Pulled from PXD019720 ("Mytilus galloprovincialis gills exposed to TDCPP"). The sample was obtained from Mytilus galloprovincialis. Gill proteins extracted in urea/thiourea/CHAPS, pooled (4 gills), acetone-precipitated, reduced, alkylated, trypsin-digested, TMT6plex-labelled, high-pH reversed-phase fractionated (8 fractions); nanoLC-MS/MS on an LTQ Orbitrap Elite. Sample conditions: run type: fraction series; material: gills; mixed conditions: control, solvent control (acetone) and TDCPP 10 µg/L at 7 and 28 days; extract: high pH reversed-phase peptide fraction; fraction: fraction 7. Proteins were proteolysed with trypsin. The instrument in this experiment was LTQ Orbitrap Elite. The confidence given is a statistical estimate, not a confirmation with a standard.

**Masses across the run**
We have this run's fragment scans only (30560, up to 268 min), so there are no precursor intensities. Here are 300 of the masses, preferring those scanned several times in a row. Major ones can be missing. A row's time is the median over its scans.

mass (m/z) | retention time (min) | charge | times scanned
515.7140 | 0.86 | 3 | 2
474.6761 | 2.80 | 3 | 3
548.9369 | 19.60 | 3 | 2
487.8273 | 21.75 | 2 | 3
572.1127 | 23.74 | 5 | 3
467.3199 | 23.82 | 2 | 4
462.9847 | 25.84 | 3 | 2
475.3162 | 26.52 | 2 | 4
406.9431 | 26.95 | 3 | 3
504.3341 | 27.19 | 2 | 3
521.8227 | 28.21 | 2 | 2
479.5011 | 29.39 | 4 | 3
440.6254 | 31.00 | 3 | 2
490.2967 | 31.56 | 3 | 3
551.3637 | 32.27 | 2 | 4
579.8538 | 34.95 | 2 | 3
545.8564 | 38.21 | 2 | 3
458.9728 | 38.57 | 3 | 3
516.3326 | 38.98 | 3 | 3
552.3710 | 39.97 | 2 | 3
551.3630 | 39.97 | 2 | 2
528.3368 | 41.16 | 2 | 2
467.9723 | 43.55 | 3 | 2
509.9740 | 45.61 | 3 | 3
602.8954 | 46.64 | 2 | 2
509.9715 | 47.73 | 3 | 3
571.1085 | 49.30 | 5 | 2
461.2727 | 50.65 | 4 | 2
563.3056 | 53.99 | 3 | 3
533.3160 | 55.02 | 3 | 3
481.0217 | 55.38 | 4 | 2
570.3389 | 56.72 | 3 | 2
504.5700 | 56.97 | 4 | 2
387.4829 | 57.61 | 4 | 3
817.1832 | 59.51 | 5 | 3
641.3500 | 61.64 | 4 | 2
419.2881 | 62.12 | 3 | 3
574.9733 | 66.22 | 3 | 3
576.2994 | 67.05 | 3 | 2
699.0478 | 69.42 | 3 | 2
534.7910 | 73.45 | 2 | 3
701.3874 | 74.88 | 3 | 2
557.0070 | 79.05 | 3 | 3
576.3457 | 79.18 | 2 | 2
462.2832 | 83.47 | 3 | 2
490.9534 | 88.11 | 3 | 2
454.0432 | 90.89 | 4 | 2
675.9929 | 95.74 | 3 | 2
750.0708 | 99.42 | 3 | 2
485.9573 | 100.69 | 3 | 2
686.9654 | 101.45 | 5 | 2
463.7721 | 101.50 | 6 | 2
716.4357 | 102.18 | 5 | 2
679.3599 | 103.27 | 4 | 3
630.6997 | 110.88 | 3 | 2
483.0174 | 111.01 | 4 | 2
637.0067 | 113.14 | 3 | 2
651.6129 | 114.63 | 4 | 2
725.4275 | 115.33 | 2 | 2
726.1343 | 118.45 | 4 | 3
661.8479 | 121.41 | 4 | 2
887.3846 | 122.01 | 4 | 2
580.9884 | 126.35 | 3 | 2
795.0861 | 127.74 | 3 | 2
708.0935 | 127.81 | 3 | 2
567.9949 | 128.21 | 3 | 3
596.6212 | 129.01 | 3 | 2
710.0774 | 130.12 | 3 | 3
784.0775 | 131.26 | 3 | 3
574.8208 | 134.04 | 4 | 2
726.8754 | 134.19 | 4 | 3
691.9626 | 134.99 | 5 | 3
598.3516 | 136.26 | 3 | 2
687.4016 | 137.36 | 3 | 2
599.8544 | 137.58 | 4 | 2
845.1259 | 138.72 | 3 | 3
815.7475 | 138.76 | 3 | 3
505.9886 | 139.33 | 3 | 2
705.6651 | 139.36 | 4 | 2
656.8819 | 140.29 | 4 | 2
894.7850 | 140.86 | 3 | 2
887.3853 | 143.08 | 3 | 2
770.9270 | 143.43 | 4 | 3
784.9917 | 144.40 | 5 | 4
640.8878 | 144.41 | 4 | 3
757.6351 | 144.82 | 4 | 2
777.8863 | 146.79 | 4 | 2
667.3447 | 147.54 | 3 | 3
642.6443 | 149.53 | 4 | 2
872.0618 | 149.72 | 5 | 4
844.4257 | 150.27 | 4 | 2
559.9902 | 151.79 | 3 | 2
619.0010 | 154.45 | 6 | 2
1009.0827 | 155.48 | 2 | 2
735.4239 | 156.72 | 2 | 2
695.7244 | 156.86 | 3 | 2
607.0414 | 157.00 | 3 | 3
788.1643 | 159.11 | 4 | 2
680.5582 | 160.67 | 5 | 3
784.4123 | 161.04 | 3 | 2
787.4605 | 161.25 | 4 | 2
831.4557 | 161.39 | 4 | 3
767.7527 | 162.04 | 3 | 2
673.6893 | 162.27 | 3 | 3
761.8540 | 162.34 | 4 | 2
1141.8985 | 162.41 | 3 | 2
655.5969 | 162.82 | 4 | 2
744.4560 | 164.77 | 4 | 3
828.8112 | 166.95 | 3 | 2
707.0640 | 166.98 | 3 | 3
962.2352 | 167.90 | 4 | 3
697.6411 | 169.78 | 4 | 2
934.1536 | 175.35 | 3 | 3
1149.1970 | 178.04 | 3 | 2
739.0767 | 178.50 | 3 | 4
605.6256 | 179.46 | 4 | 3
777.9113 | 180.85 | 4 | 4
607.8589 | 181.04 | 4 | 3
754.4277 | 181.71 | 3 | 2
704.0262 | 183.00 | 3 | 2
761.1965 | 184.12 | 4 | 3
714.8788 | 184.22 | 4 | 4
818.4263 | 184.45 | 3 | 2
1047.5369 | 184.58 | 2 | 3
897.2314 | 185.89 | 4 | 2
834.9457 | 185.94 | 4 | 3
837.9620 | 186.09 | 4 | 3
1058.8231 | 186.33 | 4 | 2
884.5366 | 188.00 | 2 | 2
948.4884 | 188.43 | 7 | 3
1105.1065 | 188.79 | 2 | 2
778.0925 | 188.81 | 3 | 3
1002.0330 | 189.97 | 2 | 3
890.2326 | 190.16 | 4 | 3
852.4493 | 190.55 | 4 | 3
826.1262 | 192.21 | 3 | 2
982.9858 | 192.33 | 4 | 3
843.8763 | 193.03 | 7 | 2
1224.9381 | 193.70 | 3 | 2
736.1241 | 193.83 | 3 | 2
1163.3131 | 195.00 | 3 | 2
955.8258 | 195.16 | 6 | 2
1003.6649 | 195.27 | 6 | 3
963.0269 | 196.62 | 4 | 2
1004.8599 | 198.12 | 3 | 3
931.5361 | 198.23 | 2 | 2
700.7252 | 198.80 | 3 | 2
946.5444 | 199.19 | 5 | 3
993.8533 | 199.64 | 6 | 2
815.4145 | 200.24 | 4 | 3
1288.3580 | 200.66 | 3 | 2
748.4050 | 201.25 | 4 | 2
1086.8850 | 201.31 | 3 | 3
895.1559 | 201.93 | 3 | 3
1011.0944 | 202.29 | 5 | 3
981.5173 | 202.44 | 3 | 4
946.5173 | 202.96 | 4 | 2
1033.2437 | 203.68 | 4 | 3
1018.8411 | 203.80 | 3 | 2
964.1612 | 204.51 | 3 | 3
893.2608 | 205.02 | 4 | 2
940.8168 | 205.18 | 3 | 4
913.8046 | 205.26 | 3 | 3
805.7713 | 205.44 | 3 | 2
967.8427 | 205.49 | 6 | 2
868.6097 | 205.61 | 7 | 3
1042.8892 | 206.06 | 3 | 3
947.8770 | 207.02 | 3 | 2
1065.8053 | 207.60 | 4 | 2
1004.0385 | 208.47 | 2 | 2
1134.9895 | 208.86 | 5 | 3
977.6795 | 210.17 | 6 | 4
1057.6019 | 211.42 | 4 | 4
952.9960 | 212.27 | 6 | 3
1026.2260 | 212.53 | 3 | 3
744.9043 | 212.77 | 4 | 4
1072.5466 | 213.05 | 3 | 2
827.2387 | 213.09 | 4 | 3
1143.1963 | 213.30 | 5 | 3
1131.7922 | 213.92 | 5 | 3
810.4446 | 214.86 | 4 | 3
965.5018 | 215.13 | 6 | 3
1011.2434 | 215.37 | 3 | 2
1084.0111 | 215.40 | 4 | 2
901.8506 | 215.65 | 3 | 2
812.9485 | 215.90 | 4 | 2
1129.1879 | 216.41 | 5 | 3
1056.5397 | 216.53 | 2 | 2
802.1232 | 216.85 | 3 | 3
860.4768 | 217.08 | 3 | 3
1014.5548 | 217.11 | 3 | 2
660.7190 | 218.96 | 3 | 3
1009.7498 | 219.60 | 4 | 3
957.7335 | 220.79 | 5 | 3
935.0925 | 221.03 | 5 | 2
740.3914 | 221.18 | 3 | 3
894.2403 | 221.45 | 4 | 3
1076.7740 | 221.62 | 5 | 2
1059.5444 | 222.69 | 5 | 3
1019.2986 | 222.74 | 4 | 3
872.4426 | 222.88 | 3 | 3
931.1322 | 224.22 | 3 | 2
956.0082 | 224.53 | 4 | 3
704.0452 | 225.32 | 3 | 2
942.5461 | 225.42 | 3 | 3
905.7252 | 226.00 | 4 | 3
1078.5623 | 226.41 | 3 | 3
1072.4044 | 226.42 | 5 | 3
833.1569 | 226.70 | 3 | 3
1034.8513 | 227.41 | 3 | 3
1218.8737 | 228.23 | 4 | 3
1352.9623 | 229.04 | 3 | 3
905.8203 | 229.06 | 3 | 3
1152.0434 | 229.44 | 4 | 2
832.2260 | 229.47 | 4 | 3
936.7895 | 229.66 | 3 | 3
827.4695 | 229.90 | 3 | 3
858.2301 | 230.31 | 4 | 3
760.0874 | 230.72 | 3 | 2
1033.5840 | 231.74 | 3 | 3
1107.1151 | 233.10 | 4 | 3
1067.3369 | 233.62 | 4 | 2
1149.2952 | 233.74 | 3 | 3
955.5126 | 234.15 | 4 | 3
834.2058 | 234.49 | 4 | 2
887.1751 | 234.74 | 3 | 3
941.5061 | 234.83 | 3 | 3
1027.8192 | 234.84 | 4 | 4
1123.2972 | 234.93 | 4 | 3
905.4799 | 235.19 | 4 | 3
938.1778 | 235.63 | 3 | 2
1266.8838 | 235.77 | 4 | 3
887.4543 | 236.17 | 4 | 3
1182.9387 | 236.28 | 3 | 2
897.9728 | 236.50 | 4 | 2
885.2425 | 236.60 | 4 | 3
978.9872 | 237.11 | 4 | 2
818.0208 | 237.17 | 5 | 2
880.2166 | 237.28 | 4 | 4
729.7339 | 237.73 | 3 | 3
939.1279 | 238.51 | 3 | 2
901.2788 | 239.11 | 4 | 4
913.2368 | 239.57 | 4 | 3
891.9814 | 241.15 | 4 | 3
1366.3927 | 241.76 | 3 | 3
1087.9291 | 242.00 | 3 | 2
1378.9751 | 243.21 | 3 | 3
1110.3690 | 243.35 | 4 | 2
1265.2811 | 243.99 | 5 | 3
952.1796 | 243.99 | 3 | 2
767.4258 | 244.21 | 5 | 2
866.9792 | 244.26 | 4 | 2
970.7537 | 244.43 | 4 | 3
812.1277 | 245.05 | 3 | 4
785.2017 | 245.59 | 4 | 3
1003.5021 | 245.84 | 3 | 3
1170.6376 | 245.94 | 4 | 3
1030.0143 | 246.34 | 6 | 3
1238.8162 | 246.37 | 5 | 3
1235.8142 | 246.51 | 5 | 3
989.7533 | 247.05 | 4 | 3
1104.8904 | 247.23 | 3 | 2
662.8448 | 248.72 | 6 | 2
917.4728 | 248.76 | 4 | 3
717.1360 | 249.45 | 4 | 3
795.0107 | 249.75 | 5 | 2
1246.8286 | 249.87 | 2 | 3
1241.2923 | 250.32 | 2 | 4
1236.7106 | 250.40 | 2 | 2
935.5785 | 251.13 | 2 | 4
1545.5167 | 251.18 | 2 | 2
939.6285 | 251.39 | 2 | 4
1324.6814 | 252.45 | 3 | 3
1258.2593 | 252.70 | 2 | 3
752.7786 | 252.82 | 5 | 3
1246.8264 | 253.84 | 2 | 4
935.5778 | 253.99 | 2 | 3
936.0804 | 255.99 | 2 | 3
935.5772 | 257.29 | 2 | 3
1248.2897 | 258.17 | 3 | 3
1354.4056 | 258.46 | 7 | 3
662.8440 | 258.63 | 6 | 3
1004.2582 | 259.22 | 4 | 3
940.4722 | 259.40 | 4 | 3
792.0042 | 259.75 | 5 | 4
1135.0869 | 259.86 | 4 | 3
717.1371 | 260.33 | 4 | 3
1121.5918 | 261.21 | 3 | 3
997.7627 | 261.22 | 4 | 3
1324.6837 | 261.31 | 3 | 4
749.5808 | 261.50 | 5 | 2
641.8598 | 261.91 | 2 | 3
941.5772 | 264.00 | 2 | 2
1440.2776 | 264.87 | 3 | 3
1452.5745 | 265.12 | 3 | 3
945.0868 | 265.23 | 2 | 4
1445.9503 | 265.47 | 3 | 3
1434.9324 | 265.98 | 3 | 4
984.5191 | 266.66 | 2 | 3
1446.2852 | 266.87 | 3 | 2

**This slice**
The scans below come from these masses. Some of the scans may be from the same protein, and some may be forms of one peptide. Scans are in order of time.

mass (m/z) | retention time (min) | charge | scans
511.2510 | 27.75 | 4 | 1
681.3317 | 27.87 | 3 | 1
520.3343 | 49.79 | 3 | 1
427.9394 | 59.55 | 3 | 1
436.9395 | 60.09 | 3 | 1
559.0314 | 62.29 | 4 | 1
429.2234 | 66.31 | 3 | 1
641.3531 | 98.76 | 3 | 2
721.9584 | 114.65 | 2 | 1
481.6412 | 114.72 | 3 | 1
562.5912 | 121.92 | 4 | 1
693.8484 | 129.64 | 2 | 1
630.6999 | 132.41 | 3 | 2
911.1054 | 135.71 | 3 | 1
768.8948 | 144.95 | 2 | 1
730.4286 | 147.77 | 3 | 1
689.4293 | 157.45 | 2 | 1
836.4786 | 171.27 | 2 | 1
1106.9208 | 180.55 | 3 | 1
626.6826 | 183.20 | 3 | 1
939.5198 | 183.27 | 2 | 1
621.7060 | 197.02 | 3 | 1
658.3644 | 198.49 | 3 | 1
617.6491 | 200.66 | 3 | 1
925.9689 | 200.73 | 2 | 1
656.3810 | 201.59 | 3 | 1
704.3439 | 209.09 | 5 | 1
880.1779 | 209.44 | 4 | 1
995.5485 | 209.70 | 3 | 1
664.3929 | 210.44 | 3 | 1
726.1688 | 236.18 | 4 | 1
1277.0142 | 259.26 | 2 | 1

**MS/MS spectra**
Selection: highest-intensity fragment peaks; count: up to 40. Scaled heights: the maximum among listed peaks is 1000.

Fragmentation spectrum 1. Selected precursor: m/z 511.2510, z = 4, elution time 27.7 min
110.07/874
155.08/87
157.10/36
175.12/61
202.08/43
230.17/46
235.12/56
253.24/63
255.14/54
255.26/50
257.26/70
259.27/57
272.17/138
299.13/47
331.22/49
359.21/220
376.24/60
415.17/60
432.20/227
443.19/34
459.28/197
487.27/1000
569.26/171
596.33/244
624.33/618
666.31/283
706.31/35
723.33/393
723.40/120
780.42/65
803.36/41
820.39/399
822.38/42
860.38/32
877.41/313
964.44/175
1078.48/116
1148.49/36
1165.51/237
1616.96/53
Fragment matches: 175.12 y1 +R, 272.17 y2 +P, 432.20 y3 +C[Carbamidomethyl], 569.26 y4 +H, 666.31 y5 +P, 723.33 y6 +G, 820.39 y7 +P, 877.41 y8 +G, 964.44 y9 +S, 1078.48 y10 +N, 1165.51 y11 +S, 359.21 b1 +[TMT6plex]-E, 487.27 b2 +Q, 624.33 b3 +H, 723.40 b4 +V, 780.42 b5 +G, 255.14 y2-17, 415.17 y3-17, 706.31 y6-17, 803.36 y7-17, 860.38 y8-17, 1148.49 y11-17, 331.22 a1, 459.28 a2, 596.33 a3, 155.08 int. GP, 157.10 int. VG, 202.08 int. SN, 235.12 int. PH, 299.13 int. PSN, 443.19 int. PSNSG, 110.07 Imm-H, 230.17 intact tag
First choice: [TMT6plex]-EQHVGPSNSGPGPHC[Carbamidomethyl]PR - firm, 99%

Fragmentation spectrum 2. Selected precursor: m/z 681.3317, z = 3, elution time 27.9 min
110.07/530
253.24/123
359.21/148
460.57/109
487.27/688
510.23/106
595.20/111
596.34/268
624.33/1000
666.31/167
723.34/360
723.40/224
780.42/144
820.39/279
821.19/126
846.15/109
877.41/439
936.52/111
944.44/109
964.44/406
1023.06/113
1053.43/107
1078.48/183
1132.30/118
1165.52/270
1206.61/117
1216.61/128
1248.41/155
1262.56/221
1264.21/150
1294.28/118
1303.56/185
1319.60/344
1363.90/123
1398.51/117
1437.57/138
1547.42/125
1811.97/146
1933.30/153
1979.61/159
The same neutral mass as scan 1, at another charge and at about the same time. The peaks in common include that scan's b5, y5, y6, y7, y8, y9, y10 and y11.
Fragment matches: 666.31 y5, 723.34 y6 +G, 820.39 y7 +P, 877.41 y8 +G, 964.44 y9 +S, 1078.48 y10 +N, 1165.52 y11 +S, 1262.56 y12 +P, 1319.60 y13 +G, 359.21 b1 +[TMT6plex]-E, 487.27 b2 +Q, 624.33 b3 +H, 723.40 b4 +V, 780.42 b5 +G, 596.34 a3, 110.07 Imm-H
First choice: [TMT6plex]-EQHVGPSNSGPGPHC[Carbamidomethyl]PR - firm, 99%

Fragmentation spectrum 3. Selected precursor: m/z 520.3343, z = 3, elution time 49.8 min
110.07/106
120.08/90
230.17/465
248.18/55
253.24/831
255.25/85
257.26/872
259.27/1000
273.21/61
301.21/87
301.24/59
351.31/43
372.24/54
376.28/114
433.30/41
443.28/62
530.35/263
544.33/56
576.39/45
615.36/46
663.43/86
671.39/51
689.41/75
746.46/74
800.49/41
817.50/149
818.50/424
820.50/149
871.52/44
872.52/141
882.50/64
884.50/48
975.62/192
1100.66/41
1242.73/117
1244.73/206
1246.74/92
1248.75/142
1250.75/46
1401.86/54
Fragment matches: 376.28 y1 +K[TMT6plex], 433.30 y2 +G, 530.35 y3 +P, 301.21 b1 +[TMT6plex]-A, 372.24 b2 +A, 443.28 b3 +A, 544.33 b4 +T, 615.36 b5 +A, 273.21 a1, 230.17 intact tag
First choice: [TMT6plex]-AAATAGK[TMT6plex]PGK[TMT6plex] - good, 90%

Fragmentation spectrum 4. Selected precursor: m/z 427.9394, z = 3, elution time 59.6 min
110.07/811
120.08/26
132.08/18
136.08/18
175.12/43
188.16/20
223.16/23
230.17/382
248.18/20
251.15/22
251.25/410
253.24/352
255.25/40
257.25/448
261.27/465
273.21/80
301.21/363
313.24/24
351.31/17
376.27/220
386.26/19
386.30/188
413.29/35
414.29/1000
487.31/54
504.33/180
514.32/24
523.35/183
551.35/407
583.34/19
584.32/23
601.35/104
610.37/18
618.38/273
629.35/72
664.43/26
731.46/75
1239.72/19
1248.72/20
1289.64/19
Fragment matches: 376.27 y1 +K[TMT6plex], 504.33 y2 +Q, 618.38 y3 +N, 731.46 y4 +L, 301.21 b1 +[TMT6plex]-A, 414.29 b2 +I, 551.35 b3 +H, 664.43 b4 +L, 487.31 y2-17, 601.35 y3-17, 273.21 a1, 386.30 a2, 523.35 a3, 223.16 int. IH-28, 251.15 int. IH, 110.07 Imm-H, 230.17 intact tag
First choice: [TMT6plex]-AIHLNQK[TMT6plex] - tentative, 50% / [TMT6plex]-ALHLNQK[TMT6plex] - tentative, 45%
Mass alone cannot separate the I and L versions.

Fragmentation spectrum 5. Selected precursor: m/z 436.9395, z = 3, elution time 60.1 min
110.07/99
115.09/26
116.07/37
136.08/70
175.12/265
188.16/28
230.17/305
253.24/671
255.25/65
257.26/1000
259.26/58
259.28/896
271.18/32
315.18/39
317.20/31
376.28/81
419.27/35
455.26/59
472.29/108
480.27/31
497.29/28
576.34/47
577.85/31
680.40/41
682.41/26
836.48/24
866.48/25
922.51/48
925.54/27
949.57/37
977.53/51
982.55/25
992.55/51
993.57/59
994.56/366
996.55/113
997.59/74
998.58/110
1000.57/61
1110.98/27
Fragment matches: 175.12 y1 +R, 472.29 y4 +PSI, 317.20 b1 +[TMT6plex]-S, 480.27 b2 +Y, 419.27 b3^2 +K[TMT6plex], 271.18 y2-17, 455.26 y4-17, 136.08 Imm-Y, 230.17 intact tag
First choice: [TMT6plex]-SYK[TMT6plex]PSIR - tentative, 55% / anything else - tentative, 45%

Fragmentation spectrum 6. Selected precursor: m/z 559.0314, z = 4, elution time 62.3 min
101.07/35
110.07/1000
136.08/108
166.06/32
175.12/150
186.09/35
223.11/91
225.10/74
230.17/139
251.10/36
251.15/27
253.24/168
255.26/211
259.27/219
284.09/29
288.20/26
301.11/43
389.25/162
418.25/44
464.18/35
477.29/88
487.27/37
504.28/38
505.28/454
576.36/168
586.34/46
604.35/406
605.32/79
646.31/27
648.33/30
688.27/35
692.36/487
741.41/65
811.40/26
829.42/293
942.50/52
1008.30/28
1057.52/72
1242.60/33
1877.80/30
Fragment matches: 175.12 y1 +R, 288.20 y2 +L, 389.25 y3 +T, 504.28 y4 +D, 692.36 y6 +ST, 829.42 y7 +H, 942.50 y8 +I, 1057.52 y9 +D, 1242.60 y11 +GQ, 418.25 b2 +[TMT6plex]-ST, 505.28 b3 +S, 604.35 b4 +V, 741.41 b5 +H, 646.31 b10^2, 811.40 y7-18, 487.27 b3-18, 586.34 b4-18, 477.29 a3, 576.36 a4, 186.09 int. GQ, 223.11 int. SY-28, 225.10 int. HS, 251.10 int. SY, 251.15 int. IH, 301.11 int. GQD, 464.18 int. YGQD, 101.07 Imm-Q, 110.07 Imm-H, 136.08 Imm-Y, 230.17 intact tag
First choice: [TMT6plex]-STSVHSYGQDIHSTDTLR - firm, 99%

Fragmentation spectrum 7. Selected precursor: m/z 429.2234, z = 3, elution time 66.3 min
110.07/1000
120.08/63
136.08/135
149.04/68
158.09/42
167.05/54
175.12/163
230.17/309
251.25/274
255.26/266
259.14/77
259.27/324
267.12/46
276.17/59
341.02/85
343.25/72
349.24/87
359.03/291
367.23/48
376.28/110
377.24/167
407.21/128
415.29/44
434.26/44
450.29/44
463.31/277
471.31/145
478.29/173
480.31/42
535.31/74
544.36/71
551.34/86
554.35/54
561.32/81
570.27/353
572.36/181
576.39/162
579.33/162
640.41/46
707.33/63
Fragment matches: 175.12 y1 +R, 276.17 y2 +T, 407.21 y3 +M, 570.27 y4 +Y, 707.33 y5 +H, 377.24 b1 +[TMT6plex]-F, 478.29 b2 +T, 579.33 b3 +T, 158.09 y1-17, 259.14 y2-17, 561.32 b3-18, 349.24 a1, 450.29 a2, 551.34 a3, 110.07 Imm-H, 120.08 Imm-F, 136.08 Imm-Y, 230.17 intact tag
First choice: [TMT6plex]-FTTHYMTR - firm, 99%

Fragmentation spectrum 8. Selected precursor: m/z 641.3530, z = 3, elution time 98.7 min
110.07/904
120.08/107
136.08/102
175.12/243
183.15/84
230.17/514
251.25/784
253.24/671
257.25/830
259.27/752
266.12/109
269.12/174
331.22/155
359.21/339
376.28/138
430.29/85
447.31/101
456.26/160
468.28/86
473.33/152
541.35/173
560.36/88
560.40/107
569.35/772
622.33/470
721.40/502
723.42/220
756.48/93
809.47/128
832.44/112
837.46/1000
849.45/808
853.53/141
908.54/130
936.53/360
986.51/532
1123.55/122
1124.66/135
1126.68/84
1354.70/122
Fragment matches: 175.12 y1 +R, 622.33 y6, 721.40 y7 +V, 849.45 y8 +Q, 986.51 y9 +H, 359.21 b1 +[TMT6plex]-E, 456.26 b2 +P, 569.35 b3 +L, 723.42 b5 +PG, 837.46 b6 +N, 936.53 b7 +V, 832.44 y8-17, 331.22 a1, 541.35 a3, 809.47 a6, 908.54 a7, 266.12 int. HQ, 269.12 int. PGN, 110.07 Imm-H, 120.08 Imm-F, 230.17 intact tag
First choice: [TMT6plex]-EPLPGNVHQVGSGFVR - firm, 99%

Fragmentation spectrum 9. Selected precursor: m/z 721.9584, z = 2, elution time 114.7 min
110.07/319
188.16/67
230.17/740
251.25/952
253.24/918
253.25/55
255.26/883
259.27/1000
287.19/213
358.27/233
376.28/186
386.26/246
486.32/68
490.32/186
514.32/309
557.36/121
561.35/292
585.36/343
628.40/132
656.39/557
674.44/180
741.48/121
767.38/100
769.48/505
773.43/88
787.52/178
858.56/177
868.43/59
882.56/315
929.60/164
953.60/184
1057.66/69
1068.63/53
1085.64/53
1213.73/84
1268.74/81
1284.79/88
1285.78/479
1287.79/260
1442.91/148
Fragment matches: 376.28 y1 +K[TMT6plex], 490.32 y2 +N, 561.35 y3 +A, 674.44 y4 +L, 787.52 y5 +L, 858.56 y6 +A, 929.60 y7 +A, 1057.66 y8 +Q, 287.19 b1 +[TMT6plex]-G, 386.26 b2 +V, 514.32 b3 +Q, 585.36 b4 +A, 656.39 b5 +A, 769.48 b6 +L, 882.56 b7 +L, 953.60 b8 +A, 358.27 a2, 486.32 a3, 557.36 a4, 628.40 a5, 741.48 a6, 1442.91 precursor, 230.17 intact tag
First choice: [TMT6plex]-GVQAALLANK[TMT6plex] - firm, 99%

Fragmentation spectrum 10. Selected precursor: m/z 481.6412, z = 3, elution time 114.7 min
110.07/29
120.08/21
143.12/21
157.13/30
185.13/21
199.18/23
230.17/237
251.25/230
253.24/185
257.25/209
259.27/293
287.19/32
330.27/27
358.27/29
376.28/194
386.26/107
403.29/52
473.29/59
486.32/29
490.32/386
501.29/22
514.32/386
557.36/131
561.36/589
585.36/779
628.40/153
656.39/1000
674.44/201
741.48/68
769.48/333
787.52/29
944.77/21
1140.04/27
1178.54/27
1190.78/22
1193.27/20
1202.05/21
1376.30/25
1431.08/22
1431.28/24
Same neutral mass as scan 9, at another charge and at about the same time. Shared peaks include scan 9's b4, b5, b6, y1, y2, y3, y4 and y5.
Fragment matches: 376.28 y1 +K[TMT6plex], 490.32 y2 +N, 561.36 y3 +A, 674.44 y4 +L, 787.52 y5 +L, 287.19 b1 +[TMT6plex]-G, 386.26 b2 +V, 514.32 b3 +Q, 585.36 b4 +A, 656.39 b5 +A, 769.48 b6 +L, 473.29 y2-17, 358.27 a2, 486.32 a3, 557.36 a4, 628.40 a5, 741.48 a6, 157.13 int. AL-28, 185.13 int. AL, 230.17 intact tag
First choice: [TMT6plex]-GVQAALLANK[TMT6plex] - firm, 99%

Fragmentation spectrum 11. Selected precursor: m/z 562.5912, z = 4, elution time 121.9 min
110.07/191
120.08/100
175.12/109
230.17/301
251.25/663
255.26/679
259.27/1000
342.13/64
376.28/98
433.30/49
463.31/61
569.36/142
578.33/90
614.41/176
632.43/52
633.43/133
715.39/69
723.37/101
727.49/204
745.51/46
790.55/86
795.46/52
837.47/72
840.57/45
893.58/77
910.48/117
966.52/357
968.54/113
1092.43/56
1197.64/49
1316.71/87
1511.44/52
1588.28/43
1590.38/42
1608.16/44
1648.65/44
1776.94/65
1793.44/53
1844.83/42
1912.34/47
Fragment matches: 376.28 y1 +K[TMT6plex], 790.55 y3 +GK[TMT6plex], 1197.64 b9, 569.36 b3-17, 795.46 b5-17, 910.48 b6-17, 120.08 Imm-F, 230.17 intact tag
First choice: [TMT6plex]-SLRPEDVGNFIGK[TMT6plex]K[TMT6plex] - tentative, 60% / anything else - tentative, 40%

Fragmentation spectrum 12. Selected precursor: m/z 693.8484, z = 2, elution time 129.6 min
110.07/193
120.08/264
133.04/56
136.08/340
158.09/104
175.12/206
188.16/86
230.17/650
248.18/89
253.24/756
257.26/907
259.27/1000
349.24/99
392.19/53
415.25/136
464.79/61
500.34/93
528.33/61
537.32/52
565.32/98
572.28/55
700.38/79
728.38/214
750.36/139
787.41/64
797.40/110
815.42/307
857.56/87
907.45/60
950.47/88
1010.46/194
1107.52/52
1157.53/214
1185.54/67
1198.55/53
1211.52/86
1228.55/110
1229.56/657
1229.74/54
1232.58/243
Fragment matches: 175.12 y1 +R, 572.28 y4 +YFS, 1010.46 y8, 565.32 b3 +[TMT6plex]-FST, 728.38 b4 +Y, 815.42 b5 +S, 158.09 y1-17, 392.19 y3-17, 797.40 b5-18, 349.24 a1, 537.32 a3, 700.38 a4, 787.41 a5, 120.08 Imm-F, 136.08 Imm-Y, 230.17 intact tag
First choice: [TMT6plex]-FSTYSYFSR - firm, 99%

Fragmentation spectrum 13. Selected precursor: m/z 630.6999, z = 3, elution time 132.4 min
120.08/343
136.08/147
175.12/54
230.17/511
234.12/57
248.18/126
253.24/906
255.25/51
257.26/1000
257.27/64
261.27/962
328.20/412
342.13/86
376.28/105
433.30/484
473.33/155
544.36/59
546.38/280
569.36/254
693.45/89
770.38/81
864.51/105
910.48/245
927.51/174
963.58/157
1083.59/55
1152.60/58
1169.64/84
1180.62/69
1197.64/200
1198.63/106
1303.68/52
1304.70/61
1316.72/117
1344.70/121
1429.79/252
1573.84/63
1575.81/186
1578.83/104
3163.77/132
Fragment matches: 376.28 y1 +K[TMT6plex], 433.30 y2 +G, 546.38 y3 +I, 693.45 y4 +F, 864.51 y6 +GN, 963.58 y7 +V, 1304.70 y10 +PED, 927.51 b6, 1083.59 b8 +VG, 1197.64 b9 +N, 1344.70 b10 +F, 569.36 b3-17, 910.48 b6-17, 1180.62 b9-17, 1169.64 a9, 1316.72 a10, 342.13 int. PED, 120.08 Imm-F, 230.17 intact tag
First choice: [TMT6plex]-SLRPEDVGNFIGK[TMT6plex] - firm, 99%

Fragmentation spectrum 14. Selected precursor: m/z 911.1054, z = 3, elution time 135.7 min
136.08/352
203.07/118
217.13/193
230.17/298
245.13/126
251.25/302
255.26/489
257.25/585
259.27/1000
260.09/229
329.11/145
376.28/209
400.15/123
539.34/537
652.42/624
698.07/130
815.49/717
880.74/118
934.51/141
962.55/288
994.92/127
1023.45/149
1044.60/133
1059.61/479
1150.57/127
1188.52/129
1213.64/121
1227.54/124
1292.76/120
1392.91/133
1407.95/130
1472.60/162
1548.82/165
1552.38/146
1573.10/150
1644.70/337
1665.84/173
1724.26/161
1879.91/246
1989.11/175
Fragment matches: 376.28 y1 +K[TMT6plex], 539.34 y2 +Y, 652.42 y3 +L, 815.49 y4 +Y, 962.55 y5 +F, 1059.61 y6 +P, 1548.82 y10, 203.07 b2 +SD, 260.09 b3 +G, 329.11 b4-18, 400.15 b5-18, 136.08 Imm-Y, 230.17 intact tag
First choice: SDGSAYNSMNRPTYQPFYLYK[TMT6plex] - good, 90%

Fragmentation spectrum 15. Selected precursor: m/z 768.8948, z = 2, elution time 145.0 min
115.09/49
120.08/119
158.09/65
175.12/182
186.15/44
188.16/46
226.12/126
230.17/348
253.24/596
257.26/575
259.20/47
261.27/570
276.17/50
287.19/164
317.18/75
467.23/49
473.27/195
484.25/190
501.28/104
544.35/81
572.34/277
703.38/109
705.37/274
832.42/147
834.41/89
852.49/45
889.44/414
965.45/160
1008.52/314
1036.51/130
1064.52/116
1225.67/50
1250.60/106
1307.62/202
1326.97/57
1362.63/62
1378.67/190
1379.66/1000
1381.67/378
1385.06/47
Fragment matches: 175.12 y1 +R, 276.17 y2 +T, 501.28 y4 +PQ, 705.37 y6 +GF, 834.41 y7 +E, 965.45 y8 +M, 1064.52 y9 +V, 1250.60 y10 +W, 287.19 b1 +[TMT6plex]-G, 473.27 b2 +W, 572.34 b3 +V, 703.38 b4 +M, 832.42 b5 +E, 889.44 b6 +G, 1036.51 b7 +F, 158.09 y1-17, 484.25 y4-17, 259.20 a1, 544.35 a3, 1008.52 a7, 120.08 Imm-F, 230.17 intact tag
First choice: [TMT6plex]-GWVMEGFPQTR - firm, 99%

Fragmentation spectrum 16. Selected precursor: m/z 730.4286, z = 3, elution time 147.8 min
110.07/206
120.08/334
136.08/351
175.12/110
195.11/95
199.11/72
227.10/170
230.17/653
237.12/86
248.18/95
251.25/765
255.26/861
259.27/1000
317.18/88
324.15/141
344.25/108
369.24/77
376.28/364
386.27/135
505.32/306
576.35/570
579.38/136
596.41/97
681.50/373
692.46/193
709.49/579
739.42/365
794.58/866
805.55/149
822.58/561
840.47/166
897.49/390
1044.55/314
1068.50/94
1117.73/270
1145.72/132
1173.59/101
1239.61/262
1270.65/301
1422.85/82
Fragment matches: 376.28 y1 +K[TMT6plex], 505.32 y2 +E, 576.35 y3 +A, 739.42 y4 +Y, 840.47 y5 +T, 897.49 y6 +G, 1044.55 y7 +F, 1173.59 y8 +E, 1270.65 y9 +P, 386.27 b1 +[TMT6plex]-R, 596.41 b3 +PL, 709.49 b4 +L, 822.58 b5 +I, 1145.72 b8 +PPE, 579.38 b3-17, 692.46 b4-17, 805.55 b5-17, 681.50 a4, 794.58 a5, 1117.73 a8, 195.11 int. PP, 199.11 int. PE-28, 227.10 int. PE, 324.15 int. PPE, 120.08 Imm-F, 136.08 Imm-Y, 230.17 intact tag
First choice: [TMT6plex]-RPLLIPPEFGTYAEK[TMT6plex] - firm, 99%

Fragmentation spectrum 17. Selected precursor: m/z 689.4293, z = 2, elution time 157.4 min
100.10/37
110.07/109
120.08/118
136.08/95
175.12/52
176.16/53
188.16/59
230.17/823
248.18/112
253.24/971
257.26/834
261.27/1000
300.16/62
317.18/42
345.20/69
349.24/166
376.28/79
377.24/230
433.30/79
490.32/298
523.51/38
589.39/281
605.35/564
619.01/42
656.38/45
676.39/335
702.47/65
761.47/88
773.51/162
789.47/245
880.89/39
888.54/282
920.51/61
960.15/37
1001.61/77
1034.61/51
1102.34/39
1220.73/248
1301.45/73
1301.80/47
Fragment matches: 376.28 y1 +K[TMT6plex], 433.30 y2 +G, 589.39 y4 +VG, 702.47 y5 +I, 773.51 y6 +A, 1001.61 y8 +ID, 377.24 b1 +[TMT6plex]-F, 490.32 b2 +I, 605.35 b3 +D, 676.39 b4 +A, 789.47 b5 +I, 888.54 b6 +V, 349.24 a1, 761.47 a5, 300.16 int. IDA, 120.08 Imm-F, 230.17 intact tag
First choice: [TMT6plex]-FIDAIVGGK[TMT6plex] - firm, 99%

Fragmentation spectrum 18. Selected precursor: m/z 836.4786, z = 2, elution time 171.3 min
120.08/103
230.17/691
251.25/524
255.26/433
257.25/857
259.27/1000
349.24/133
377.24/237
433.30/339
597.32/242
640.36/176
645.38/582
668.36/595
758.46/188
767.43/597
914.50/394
Fragment matches: 433.30 y2 +GK[TMT6plex], 645.38 y4 +PD, 758.46 y5 +L, 377.24 b1 +[TMT6plex]-F, 597.32 b3 +YG, 668.36 b4 +A, 767.43 b5 +V, 914.50 b6 +F, 349.24 a1, 640.36 a4, 120.08 Imm-F, 230.17 intact tag
First choice: [TMT6plex]-FYGAVFLPDGK[TMT6plex] - firm, 99%

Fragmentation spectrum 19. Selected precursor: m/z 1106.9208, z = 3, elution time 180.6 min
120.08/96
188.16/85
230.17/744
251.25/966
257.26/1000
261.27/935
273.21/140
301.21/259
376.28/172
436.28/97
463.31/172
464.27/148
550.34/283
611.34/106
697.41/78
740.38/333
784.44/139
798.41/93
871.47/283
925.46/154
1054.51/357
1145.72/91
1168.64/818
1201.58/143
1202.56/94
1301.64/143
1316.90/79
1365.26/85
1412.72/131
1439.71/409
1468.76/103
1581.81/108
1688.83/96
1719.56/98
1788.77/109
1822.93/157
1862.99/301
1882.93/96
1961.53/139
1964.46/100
Fragment matches: 376.28 y1 +K[TMT6plex], 463.31 y2 +S, 550.34 y3 +S, 697.41 y4 +F, 784.44 y5 +S, 871.47 y6 +S, 1168.64 y9 +PSL, 1862.99 y17, 301.21 b1 +[TMT6plex]-A, 464.27 b2 +Y, 611.34 b3 +F, 740.38 b4 +E, 925.46 b6 +GQ, 1054.51 b7 +E, 1201.58 b8 +F, 1439.71 b10-17, 273.21 a1, 436.28 a2, 120.08 Imm-F, 230.17 intact tag
First choice: [TMT6plex]-AYFEGQEFVRPPSLGGSVPSLSSFSSK[TMT6plex] - firm, 99%

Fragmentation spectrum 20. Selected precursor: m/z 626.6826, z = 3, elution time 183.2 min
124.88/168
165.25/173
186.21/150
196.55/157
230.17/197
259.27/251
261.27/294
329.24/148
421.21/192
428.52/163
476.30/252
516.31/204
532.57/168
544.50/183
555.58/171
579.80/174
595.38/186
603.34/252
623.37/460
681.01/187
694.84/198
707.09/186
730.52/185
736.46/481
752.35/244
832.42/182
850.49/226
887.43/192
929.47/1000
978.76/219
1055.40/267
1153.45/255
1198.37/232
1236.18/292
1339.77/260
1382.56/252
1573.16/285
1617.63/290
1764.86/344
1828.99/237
Fragment matches: 516.31 y4, 603.34 y5 +S, 832.42 y7 +ND, 929.47 y8 +P, 329.24 b1 +[TMT6plex]-V, 476.30 b2 +F, 623.37 b3 +F, 736.46 b4 +L, 850.49 b5 +N, 595.38 a3, 230.17 intact tag
First choice: [TMT6plex]-VFFLNVPNDSVIER - firm, 99%

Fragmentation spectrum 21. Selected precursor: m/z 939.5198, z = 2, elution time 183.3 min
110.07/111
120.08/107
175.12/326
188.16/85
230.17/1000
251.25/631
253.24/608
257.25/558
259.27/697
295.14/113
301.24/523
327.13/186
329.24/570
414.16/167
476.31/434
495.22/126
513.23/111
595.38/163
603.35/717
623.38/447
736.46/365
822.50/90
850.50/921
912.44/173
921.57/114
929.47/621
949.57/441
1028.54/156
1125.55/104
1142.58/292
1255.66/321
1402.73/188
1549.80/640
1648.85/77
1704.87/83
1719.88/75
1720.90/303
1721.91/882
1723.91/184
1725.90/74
Same neutral mass as scan 20, in a different charge state and at about the same time. The peaks in common include scan 20's b1, b2, b3, b4, b5, y5 and y8.
Fragment matches: 175.12 y1 +R, 603.35 y5, 929.47 y8 +PND, 1028.54 y9 +V, 1142.58 y10 +N, 1255.66 y11 +L, 1402.73 y12 +F, 1549.80 y13 +F, 329.24 b1 +[TMT6plex]-V, 476.31 b2 +F, 623.38 b3 +F, 736.46 b4 +L, 850.50 b5 +N, 949.57 b6 +V, 912.44 y8-17, 1125.55 y10-17, 301.24 a1, 595.38 a3, 822.50 a5, 921.57 a6, 295.14 int. FF, 327.13 int. PND, 414.16 int. PNDS, 513.23 int. PNDSV, 120.08 Imm-F, 230.17 intact tag
First choice: [TMT6plex]-VFFLNVPNDSVIER - firm, 99%

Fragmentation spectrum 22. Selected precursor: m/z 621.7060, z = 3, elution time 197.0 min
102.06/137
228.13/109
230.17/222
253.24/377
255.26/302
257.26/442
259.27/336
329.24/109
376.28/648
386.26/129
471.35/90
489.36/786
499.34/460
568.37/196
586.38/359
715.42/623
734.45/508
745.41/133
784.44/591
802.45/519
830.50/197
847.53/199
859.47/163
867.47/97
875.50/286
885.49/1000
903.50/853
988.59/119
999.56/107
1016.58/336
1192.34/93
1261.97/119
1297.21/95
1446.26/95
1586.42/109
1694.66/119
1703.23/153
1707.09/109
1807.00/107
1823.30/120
Fragment matches: 376.28 y1 +K[TMT6plex], 489.36 y2 +L, 734.45 y4 +NM, 847.53 y5 +L, 329.24 b1 +[TMT6plex]-V, 386.26 b2 +G, 499.34 b3 +L, 586.38 b4 +S, 715.42 b5 +E, 802.45 b6 +S, 903.50 b7 +T, 1016.58 b8 +L, 830.50 y5-17, 568.37 b4-18, 784.44 b6-18, 885.49 b7-18, 471.35 a3, 875.50 a7, 988.59 a8, 228.13 int. LN, 102.06 Imm-E, 230.17 intact tag
First choice: [TMT6plex]-VGLSESTLLNMLK[TMT6plex] - firm, 99%

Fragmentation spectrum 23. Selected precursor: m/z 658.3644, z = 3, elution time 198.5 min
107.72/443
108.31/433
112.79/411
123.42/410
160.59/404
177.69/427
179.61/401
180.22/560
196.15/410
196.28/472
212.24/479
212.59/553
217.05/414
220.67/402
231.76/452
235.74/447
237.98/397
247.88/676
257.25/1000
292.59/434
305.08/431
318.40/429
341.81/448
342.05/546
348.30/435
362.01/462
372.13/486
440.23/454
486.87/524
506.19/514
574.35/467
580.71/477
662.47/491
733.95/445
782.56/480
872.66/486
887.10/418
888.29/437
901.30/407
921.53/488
Fragment matches: no assignments
First choice: not identified

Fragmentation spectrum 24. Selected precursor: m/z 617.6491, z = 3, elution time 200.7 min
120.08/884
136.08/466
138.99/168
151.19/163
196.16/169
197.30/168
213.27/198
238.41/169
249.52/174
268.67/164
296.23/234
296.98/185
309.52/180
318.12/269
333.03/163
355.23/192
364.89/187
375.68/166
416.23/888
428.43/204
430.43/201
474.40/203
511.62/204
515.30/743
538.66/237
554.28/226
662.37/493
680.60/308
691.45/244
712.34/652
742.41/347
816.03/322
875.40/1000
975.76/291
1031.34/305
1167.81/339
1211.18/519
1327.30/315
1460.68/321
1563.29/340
Fragment matches: 712.34 y5, 875.40 y6 +Y, 416.23 b2 +[TMT6plex]-AD, 515.30 b3 +V, 662.37 b4 +F, 318.12 y2-17, 120.08 Imm-F, 136.08 Imm-Y
First choice: [TMT6plex]-ADVFSQVYTYLC[Carbamidomethyl]R - good, 90%

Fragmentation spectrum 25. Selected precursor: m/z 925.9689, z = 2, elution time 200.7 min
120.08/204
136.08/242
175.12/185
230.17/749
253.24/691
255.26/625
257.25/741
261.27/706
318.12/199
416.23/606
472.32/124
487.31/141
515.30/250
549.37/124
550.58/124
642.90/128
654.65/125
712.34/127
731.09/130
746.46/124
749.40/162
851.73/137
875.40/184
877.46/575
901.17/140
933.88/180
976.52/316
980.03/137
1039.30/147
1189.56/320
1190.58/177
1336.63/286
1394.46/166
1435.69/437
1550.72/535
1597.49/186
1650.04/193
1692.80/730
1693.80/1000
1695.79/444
The same neutral mass as scan 24, at another charge and at about the same time. The peaks in common include scan 24's b2, b3, y5 and y6.
Fragment matches: 175.12 y1 +R, 712.34 y5, 875.40 y6 +Y, 1189.56 y9 +SQV, 1336.63 y10 +F, 1435.69 y11 +V, 1550.72 y12 +D, 416.23 b2 +[TMT6plex]-AD, 515.30 b3 +V, 749.40 b5 +FS, 877.46 b6 +Q, 976.52 b7 +V, 318.12 y2-17, 487.31 a3, 120.08 Imm-F, 136.08 Imm-Y, 230.17 intact tag
First choice: [TMT6plex]-ADVFSQVYTYLC[Carbamidomethyl]R - firm, 99%

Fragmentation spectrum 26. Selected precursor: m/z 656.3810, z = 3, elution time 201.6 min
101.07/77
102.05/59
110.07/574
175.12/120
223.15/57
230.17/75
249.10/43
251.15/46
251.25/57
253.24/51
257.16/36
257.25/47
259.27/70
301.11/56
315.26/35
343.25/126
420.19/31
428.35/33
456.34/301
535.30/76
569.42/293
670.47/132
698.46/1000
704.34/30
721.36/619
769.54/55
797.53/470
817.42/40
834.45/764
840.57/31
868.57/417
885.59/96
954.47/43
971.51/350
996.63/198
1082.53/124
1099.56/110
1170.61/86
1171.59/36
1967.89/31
Fragment matches: 175.12 y1 +R, 535.30 y4 +NFV, 721.36 y6 +GE, 834.45 y7 +L, 971.51 y8 +H, 1099.56 y9 +Q, 1170.61 y10 +A, 343.25 b1 +[TMT6plex]-L, 456.34 b2 +I, 569.42 b3 +L, 698.46 b4 +E, 797.53 b5 +V, 868.57 b6 +A, 996.63 b7 +Q, 257.16 y2-17, 704.34 y6-17, 817.42 y7-17, 954.47 y8-17, 1082.53 y9-17, 315.26 a1, 428.35 a2, 670.47 a4, 769.54 a5, 840.57 a6, 223.15 int. HL-28, 251.15 int. HL, 301.11 int. GEN, 101.07 Imm-Q, 102.05 Imm-E, 110.07 Imm-H, 230.17 intact tag
First choice: [TMT6plex]-LILEVAQHLGENFVR - firm, 99%

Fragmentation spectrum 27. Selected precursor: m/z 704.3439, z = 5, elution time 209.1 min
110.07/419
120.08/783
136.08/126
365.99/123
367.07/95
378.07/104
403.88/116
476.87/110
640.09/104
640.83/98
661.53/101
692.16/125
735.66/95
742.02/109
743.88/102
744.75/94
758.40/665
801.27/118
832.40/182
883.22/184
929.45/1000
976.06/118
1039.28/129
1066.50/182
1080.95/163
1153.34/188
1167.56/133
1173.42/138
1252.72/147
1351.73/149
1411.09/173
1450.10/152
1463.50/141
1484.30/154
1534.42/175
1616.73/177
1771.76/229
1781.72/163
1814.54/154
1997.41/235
Fragment matches: 832.40 y6, 929.45 y7 +P, 1066.50 y8 +H, 1167.56 y9 +T, 758.40 b4, 110.07 Imm-H, 120.08 Imm-F, 136.08 Imm-Y
First choice: [TMT6plex]-LDYHHYLPLFFDGLC[Carbamidomethyl]ETTHPYEFFAR - tentative, 60% / anything else - tentative, 40%

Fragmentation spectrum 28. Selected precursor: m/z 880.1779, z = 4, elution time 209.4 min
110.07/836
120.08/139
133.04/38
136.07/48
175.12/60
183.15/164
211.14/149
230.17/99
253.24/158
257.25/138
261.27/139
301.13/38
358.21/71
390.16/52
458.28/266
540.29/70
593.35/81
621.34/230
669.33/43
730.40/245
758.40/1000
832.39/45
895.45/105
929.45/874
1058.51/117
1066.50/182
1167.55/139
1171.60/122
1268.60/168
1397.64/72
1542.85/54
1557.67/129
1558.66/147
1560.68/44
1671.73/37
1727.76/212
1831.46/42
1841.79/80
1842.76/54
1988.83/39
Fragment matches: 175.12 y1 +R, 540.29 y4 +FFA, 669.33 y5 +E, 832.39 y6 +Y, 929.45 y7 +P, 1066.50 y8 +H, 1167.55 y9 +T, 1268.60 y10 +T, 1397.64 y11 +E, 1557.67 y12 +C[Carbamidomethyl], 1727.76 y14 +GL, 458.28 b2 +[TMT6plex]-LD, 621.34 b3 +Y, 758.40 b4 +H, 895.45 b5 +H, 1058.51 b6 +Y, 1171.60 b7 +L, 593.35 a3, 730.40 a4, 183.15 int. LP-28, 211.14 int. LP, 301.13 int. YH, 358.21 int. PLF, 390.16 int. PYE, 110.07 Imm-H, 120.08 Imm-F, 133.04 Imm-C(cam), 136.07 Imm-Y, 230.17 intact tag
First choice: [TMT6plex]-LDYHHYLPLFFDGLC[Carbamidomethyl]ETTHPYEFFAR - firm, 99%

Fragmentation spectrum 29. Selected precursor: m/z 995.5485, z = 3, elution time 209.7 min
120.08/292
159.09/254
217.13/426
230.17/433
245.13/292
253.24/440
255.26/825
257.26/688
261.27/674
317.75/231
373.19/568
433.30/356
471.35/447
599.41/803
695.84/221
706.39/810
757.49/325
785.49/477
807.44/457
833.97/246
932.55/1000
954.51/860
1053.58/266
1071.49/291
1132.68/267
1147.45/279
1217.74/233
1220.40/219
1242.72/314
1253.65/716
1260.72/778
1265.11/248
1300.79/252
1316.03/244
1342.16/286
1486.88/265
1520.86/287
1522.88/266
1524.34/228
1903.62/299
Fragment matches: 433.30 y2 +GK[TMT6plex], 706.39 y5 +GSE, 807.44 y6 +T, 954.51 y7 +F, 1053.58 y8 +V, 1253.65 y10 +AE, 471.35 b2 +K[TMT6plex]I, 599.41 b3 +Q, 785.49 b4 +W, 932.55 b5 +F, 1132.68 b7 +LS, 1260.72 b8 +Q, 1242.72 b8-18, 757.49 a4, 217.13 int. PF-28, 245.13 int. PF, 373.19 int. QPF, 120.08 Imm-F, 159.09 Imm-W, 230.17 intact tag
First choice: K[TMT6plex]IQWFLSQPFQVAEVFTGSEGK[TMT6plex] - firm, 99%

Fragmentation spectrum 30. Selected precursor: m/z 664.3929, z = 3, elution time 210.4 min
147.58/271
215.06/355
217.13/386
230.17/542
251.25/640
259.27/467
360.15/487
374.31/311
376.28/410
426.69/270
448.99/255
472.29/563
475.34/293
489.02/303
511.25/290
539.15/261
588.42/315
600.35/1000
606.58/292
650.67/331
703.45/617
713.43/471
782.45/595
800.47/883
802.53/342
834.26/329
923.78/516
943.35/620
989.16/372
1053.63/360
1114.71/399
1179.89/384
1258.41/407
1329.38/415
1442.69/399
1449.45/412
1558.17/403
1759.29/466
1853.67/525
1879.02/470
Fragment matches: 376.28 y1 +K[TMT6plex], 475.34 y2 +V, 588.42 y3 +L, 703.45 y4 +D, 472.29 b2 +[TMT6plex]-IE, 600.35 b3 +Q, 713.43 b4 +I, 800.47 b5 +S, 782.45 b5-18, 360.15 int. PFD, 230.17 intact tag
First choice: [TMT6plex]-IEQISPFPFDLVK[TMT6plex] - firm, 99%

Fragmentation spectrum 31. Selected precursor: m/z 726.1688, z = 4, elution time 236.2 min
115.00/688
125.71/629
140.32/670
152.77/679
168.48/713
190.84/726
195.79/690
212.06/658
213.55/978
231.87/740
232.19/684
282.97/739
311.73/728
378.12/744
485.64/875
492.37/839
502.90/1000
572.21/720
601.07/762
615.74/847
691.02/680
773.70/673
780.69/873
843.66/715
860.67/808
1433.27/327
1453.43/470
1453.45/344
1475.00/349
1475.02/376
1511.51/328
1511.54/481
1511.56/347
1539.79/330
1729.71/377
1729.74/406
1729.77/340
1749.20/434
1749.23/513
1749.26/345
Fragment matches: no assignments
First choice: no reliable match

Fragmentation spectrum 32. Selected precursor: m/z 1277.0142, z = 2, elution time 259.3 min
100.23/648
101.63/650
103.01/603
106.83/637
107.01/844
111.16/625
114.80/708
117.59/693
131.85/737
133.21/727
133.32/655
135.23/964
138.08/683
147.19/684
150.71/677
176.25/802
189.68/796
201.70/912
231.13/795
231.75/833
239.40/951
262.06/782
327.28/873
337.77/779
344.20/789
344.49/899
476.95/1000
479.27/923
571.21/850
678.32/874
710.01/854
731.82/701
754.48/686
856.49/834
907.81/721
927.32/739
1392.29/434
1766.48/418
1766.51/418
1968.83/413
Fragment matches: no assignments
First choice: unassigned

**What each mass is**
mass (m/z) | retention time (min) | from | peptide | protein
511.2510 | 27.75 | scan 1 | [TMT6plex]-EQHVGPSNSGPGPHC[Carbamidomethyl]PR | Cysteine and glycine-rich protein (A0A8B6HEV7)
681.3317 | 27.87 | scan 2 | [TMT6plex]-EQHVGPSNSGPGPHC[Carbamidomethyl]PR | Cysteine and glycine-rich protein (A0A8B6HEV7)
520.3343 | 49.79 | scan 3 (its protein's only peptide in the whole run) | [TMT6plex]-AAATAGK[TMT6plex]PGK[TMT6plex] | Large ribosomal subunit protein uL14m (A0A8B6GAW6) (rests on one peptide)
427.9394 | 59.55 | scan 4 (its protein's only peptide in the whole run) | [TMT6plex]-AIHLNQK[TMT6plex] (I or L uncertain) | Regulator of microtubule dynamics protein (A0A8B6FYY5) (rests on one peptide)
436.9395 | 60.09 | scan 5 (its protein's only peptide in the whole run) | [TMT6plex]-SYK[TMT6plex]PSIR (uncertain) | B box-type domain-containing protein (A0A8B6CG02), if the peptide is right (rests on one peptide)
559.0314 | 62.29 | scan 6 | [TMT6plex]-STSVHSYGQDIHSTDTLR | Protein phosphatase 1 regulatory subunit 32 (A0A8B6DUH0)
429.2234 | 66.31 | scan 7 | [TMT6plex]-FTTHYMTR | Protein phosphatase 1 regulatory subunit 32 (A0A8B6DUH0)
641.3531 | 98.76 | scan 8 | [TMT6plex]-EPLPGNVHQVGSGFVR | Protein phosphatase 1 regulatory subunit 32 (A0A8B6DUH0)
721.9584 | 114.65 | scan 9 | [TMT6plex]-GVQAALLANK[TMT6plex] | Adenylate kinase (A0A8B6H7L7)
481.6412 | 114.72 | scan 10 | [TMT6plex]-GVQAALLANK[TMT6plex] | Adenylate kinase (A0A8B6H7L7)
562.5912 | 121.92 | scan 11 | [TMT6plex]-SLRPEDVGNFIGK[TMT6plex]K[TMT6plex] (uncertain) | NADH dehydrogenase [ubiquinone] 1 alpha subcomplex subunit 6 (A0A8B6BYB8), if the peptide is right
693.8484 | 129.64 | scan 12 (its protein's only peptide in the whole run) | [TMT6plex]-FSTYSYFSR | Oxysterol-binding protein 1 (A0A8B6HD93) (rests on one peptide)
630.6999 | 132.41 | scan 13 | [TMT6plex]-SLRPEDVGNFIGK[TMT6plex] | NADH dehydrogenase [ubiquinone] 1 alpha subcomplex subunit 6 (A0A8B6BYB8)
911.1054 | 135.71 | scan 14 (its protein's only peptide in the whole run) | SDGSAYNSMNRPTYQPFYLYK[TMT6plex] | Apextrin C-terminal domain-containing protein (A0A3L5TSM3) (rests on one peptide)
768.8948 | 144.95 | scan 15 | [TMT6plex]-GWVMEGFPQTR | Adenylate kinase (A0A8B6H7L7)
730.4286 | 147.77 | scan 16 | [TMT6plex]-RPLLIPPEFGTYAEK[TMT6plex] | Adenylate kinase (A0A8B6H7L7)
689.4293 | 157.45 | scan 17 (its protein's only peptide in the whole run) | [TMT6plex]-FIDAIVGGK[TMT6plex] | MYND-type domain-containing protein (A0A8B6CW59) (rests on one peptide)
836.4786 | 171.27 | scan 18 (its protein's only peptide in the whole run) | [TMT6plex]-FYGAVFLPDGK[TMT6plex] | Uncharacterized protein (A0A8B6HNV5) (rests on one peptide)
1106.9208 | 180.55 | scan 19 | [TMT6plex]-AYFEGQEFVRPPSLGGSVPSLSSFSSK[TMT6plex] | 2-oxoglutarate dehydrogenase, mitochondrial (A0A8B6D0A9)
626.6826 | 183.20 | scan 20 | [TMT6plex]-VFFLNVPNDSVIER | Adenylate kinase (A0A8B6H7L7)
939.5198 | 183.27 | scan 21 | [TMT6plex]-VFFLNVPNDSVIER | Adenylate kinase (A0A8B6H7L7)
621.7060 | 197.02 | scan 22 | [TMT6plex]-VGLSESTLLNMLK[TMT6plex] | 60S acidic ribosomal protein P0 (B6ZCB2)
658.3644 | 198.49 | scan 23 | unassigned | -
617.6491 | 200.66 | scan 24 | [TMT6plex]-ADVFSQVYTYLC[Carbamidomethyl]R | Adenylate kinase (A0A8B6H7L7)
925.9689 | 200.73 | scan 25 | [TMT6plex]-ADVFSQVYTYLC[Carbamidomethyl]R | Adenylate kinase (A0A8B6H7L7)
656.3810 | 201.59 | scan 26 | [TMT6plex]-LILEVAQHLGENFVR | ATP synthase subunit beta (A0A8B6H7T7)
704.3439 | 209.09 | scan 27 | [TMT6plex]-LDYHHYLPLFFDGLC[Carbamidomethyl]ETTHPYEFFAR (uncertain) | Uncharacterized protein (A0A8B6ES13), if the peptide is right
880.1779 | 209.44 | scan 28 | [TMT6plex]-LDYHHYLPLFFDGLC[Carbamidomethyl]ETTHPYEFFAR | Uncharacterized protein (A0A8B6ES13)
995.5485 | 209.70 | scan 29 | K[TMT6plex]IQWFLSQPFQVAEVFTGSEGK[TMT6plex] | ATP synthase subunit beta (A0A8B6H7T7)
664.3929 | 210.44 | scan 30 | [TMT6plex]-IEQISPFPFDLVK[TMT6plex] | 2-oxoglutarate dehydrogenase, mitochondrial (A0A8B6D0A9)
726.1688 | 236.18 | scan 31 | unassigned | -
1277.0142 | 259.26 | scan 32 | unassigned | -

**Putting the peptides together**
- Scans 6, 7 and 8: 3 peptides of Protein phosphatase 1 regulatory subunit 32 (MGAL_10B083336, A0A8B6DUH0). These scans cover residues 91-106, 370-377 and 408-425 of its 458 residues.
- Scans 9, 10, 15, 16, 20, 21, 24 and 25: 5 peptides of Adenylate kinase (MGAL_10B092028, A0A8B6H7L7). These scans cover residues 6-20, 135-145, 247-259, 282-291 and 375-388 of its 479 residues.
- Scans 19 and 30: 2 peptides of 2-oxoglutarate dehydrogenase, mitochondrial (MGAL_10B090584, A0A8B6D0A9). These scans cover residues 76-102 and 903-915 of its 995 residues.
- Scans 26 and 29: 2 peptides of ATP synthase subunit beta (MGAL_10B034457, A0A8B6H7T7). These scans cover residues 121-135 and 485-506 of its 554 residues.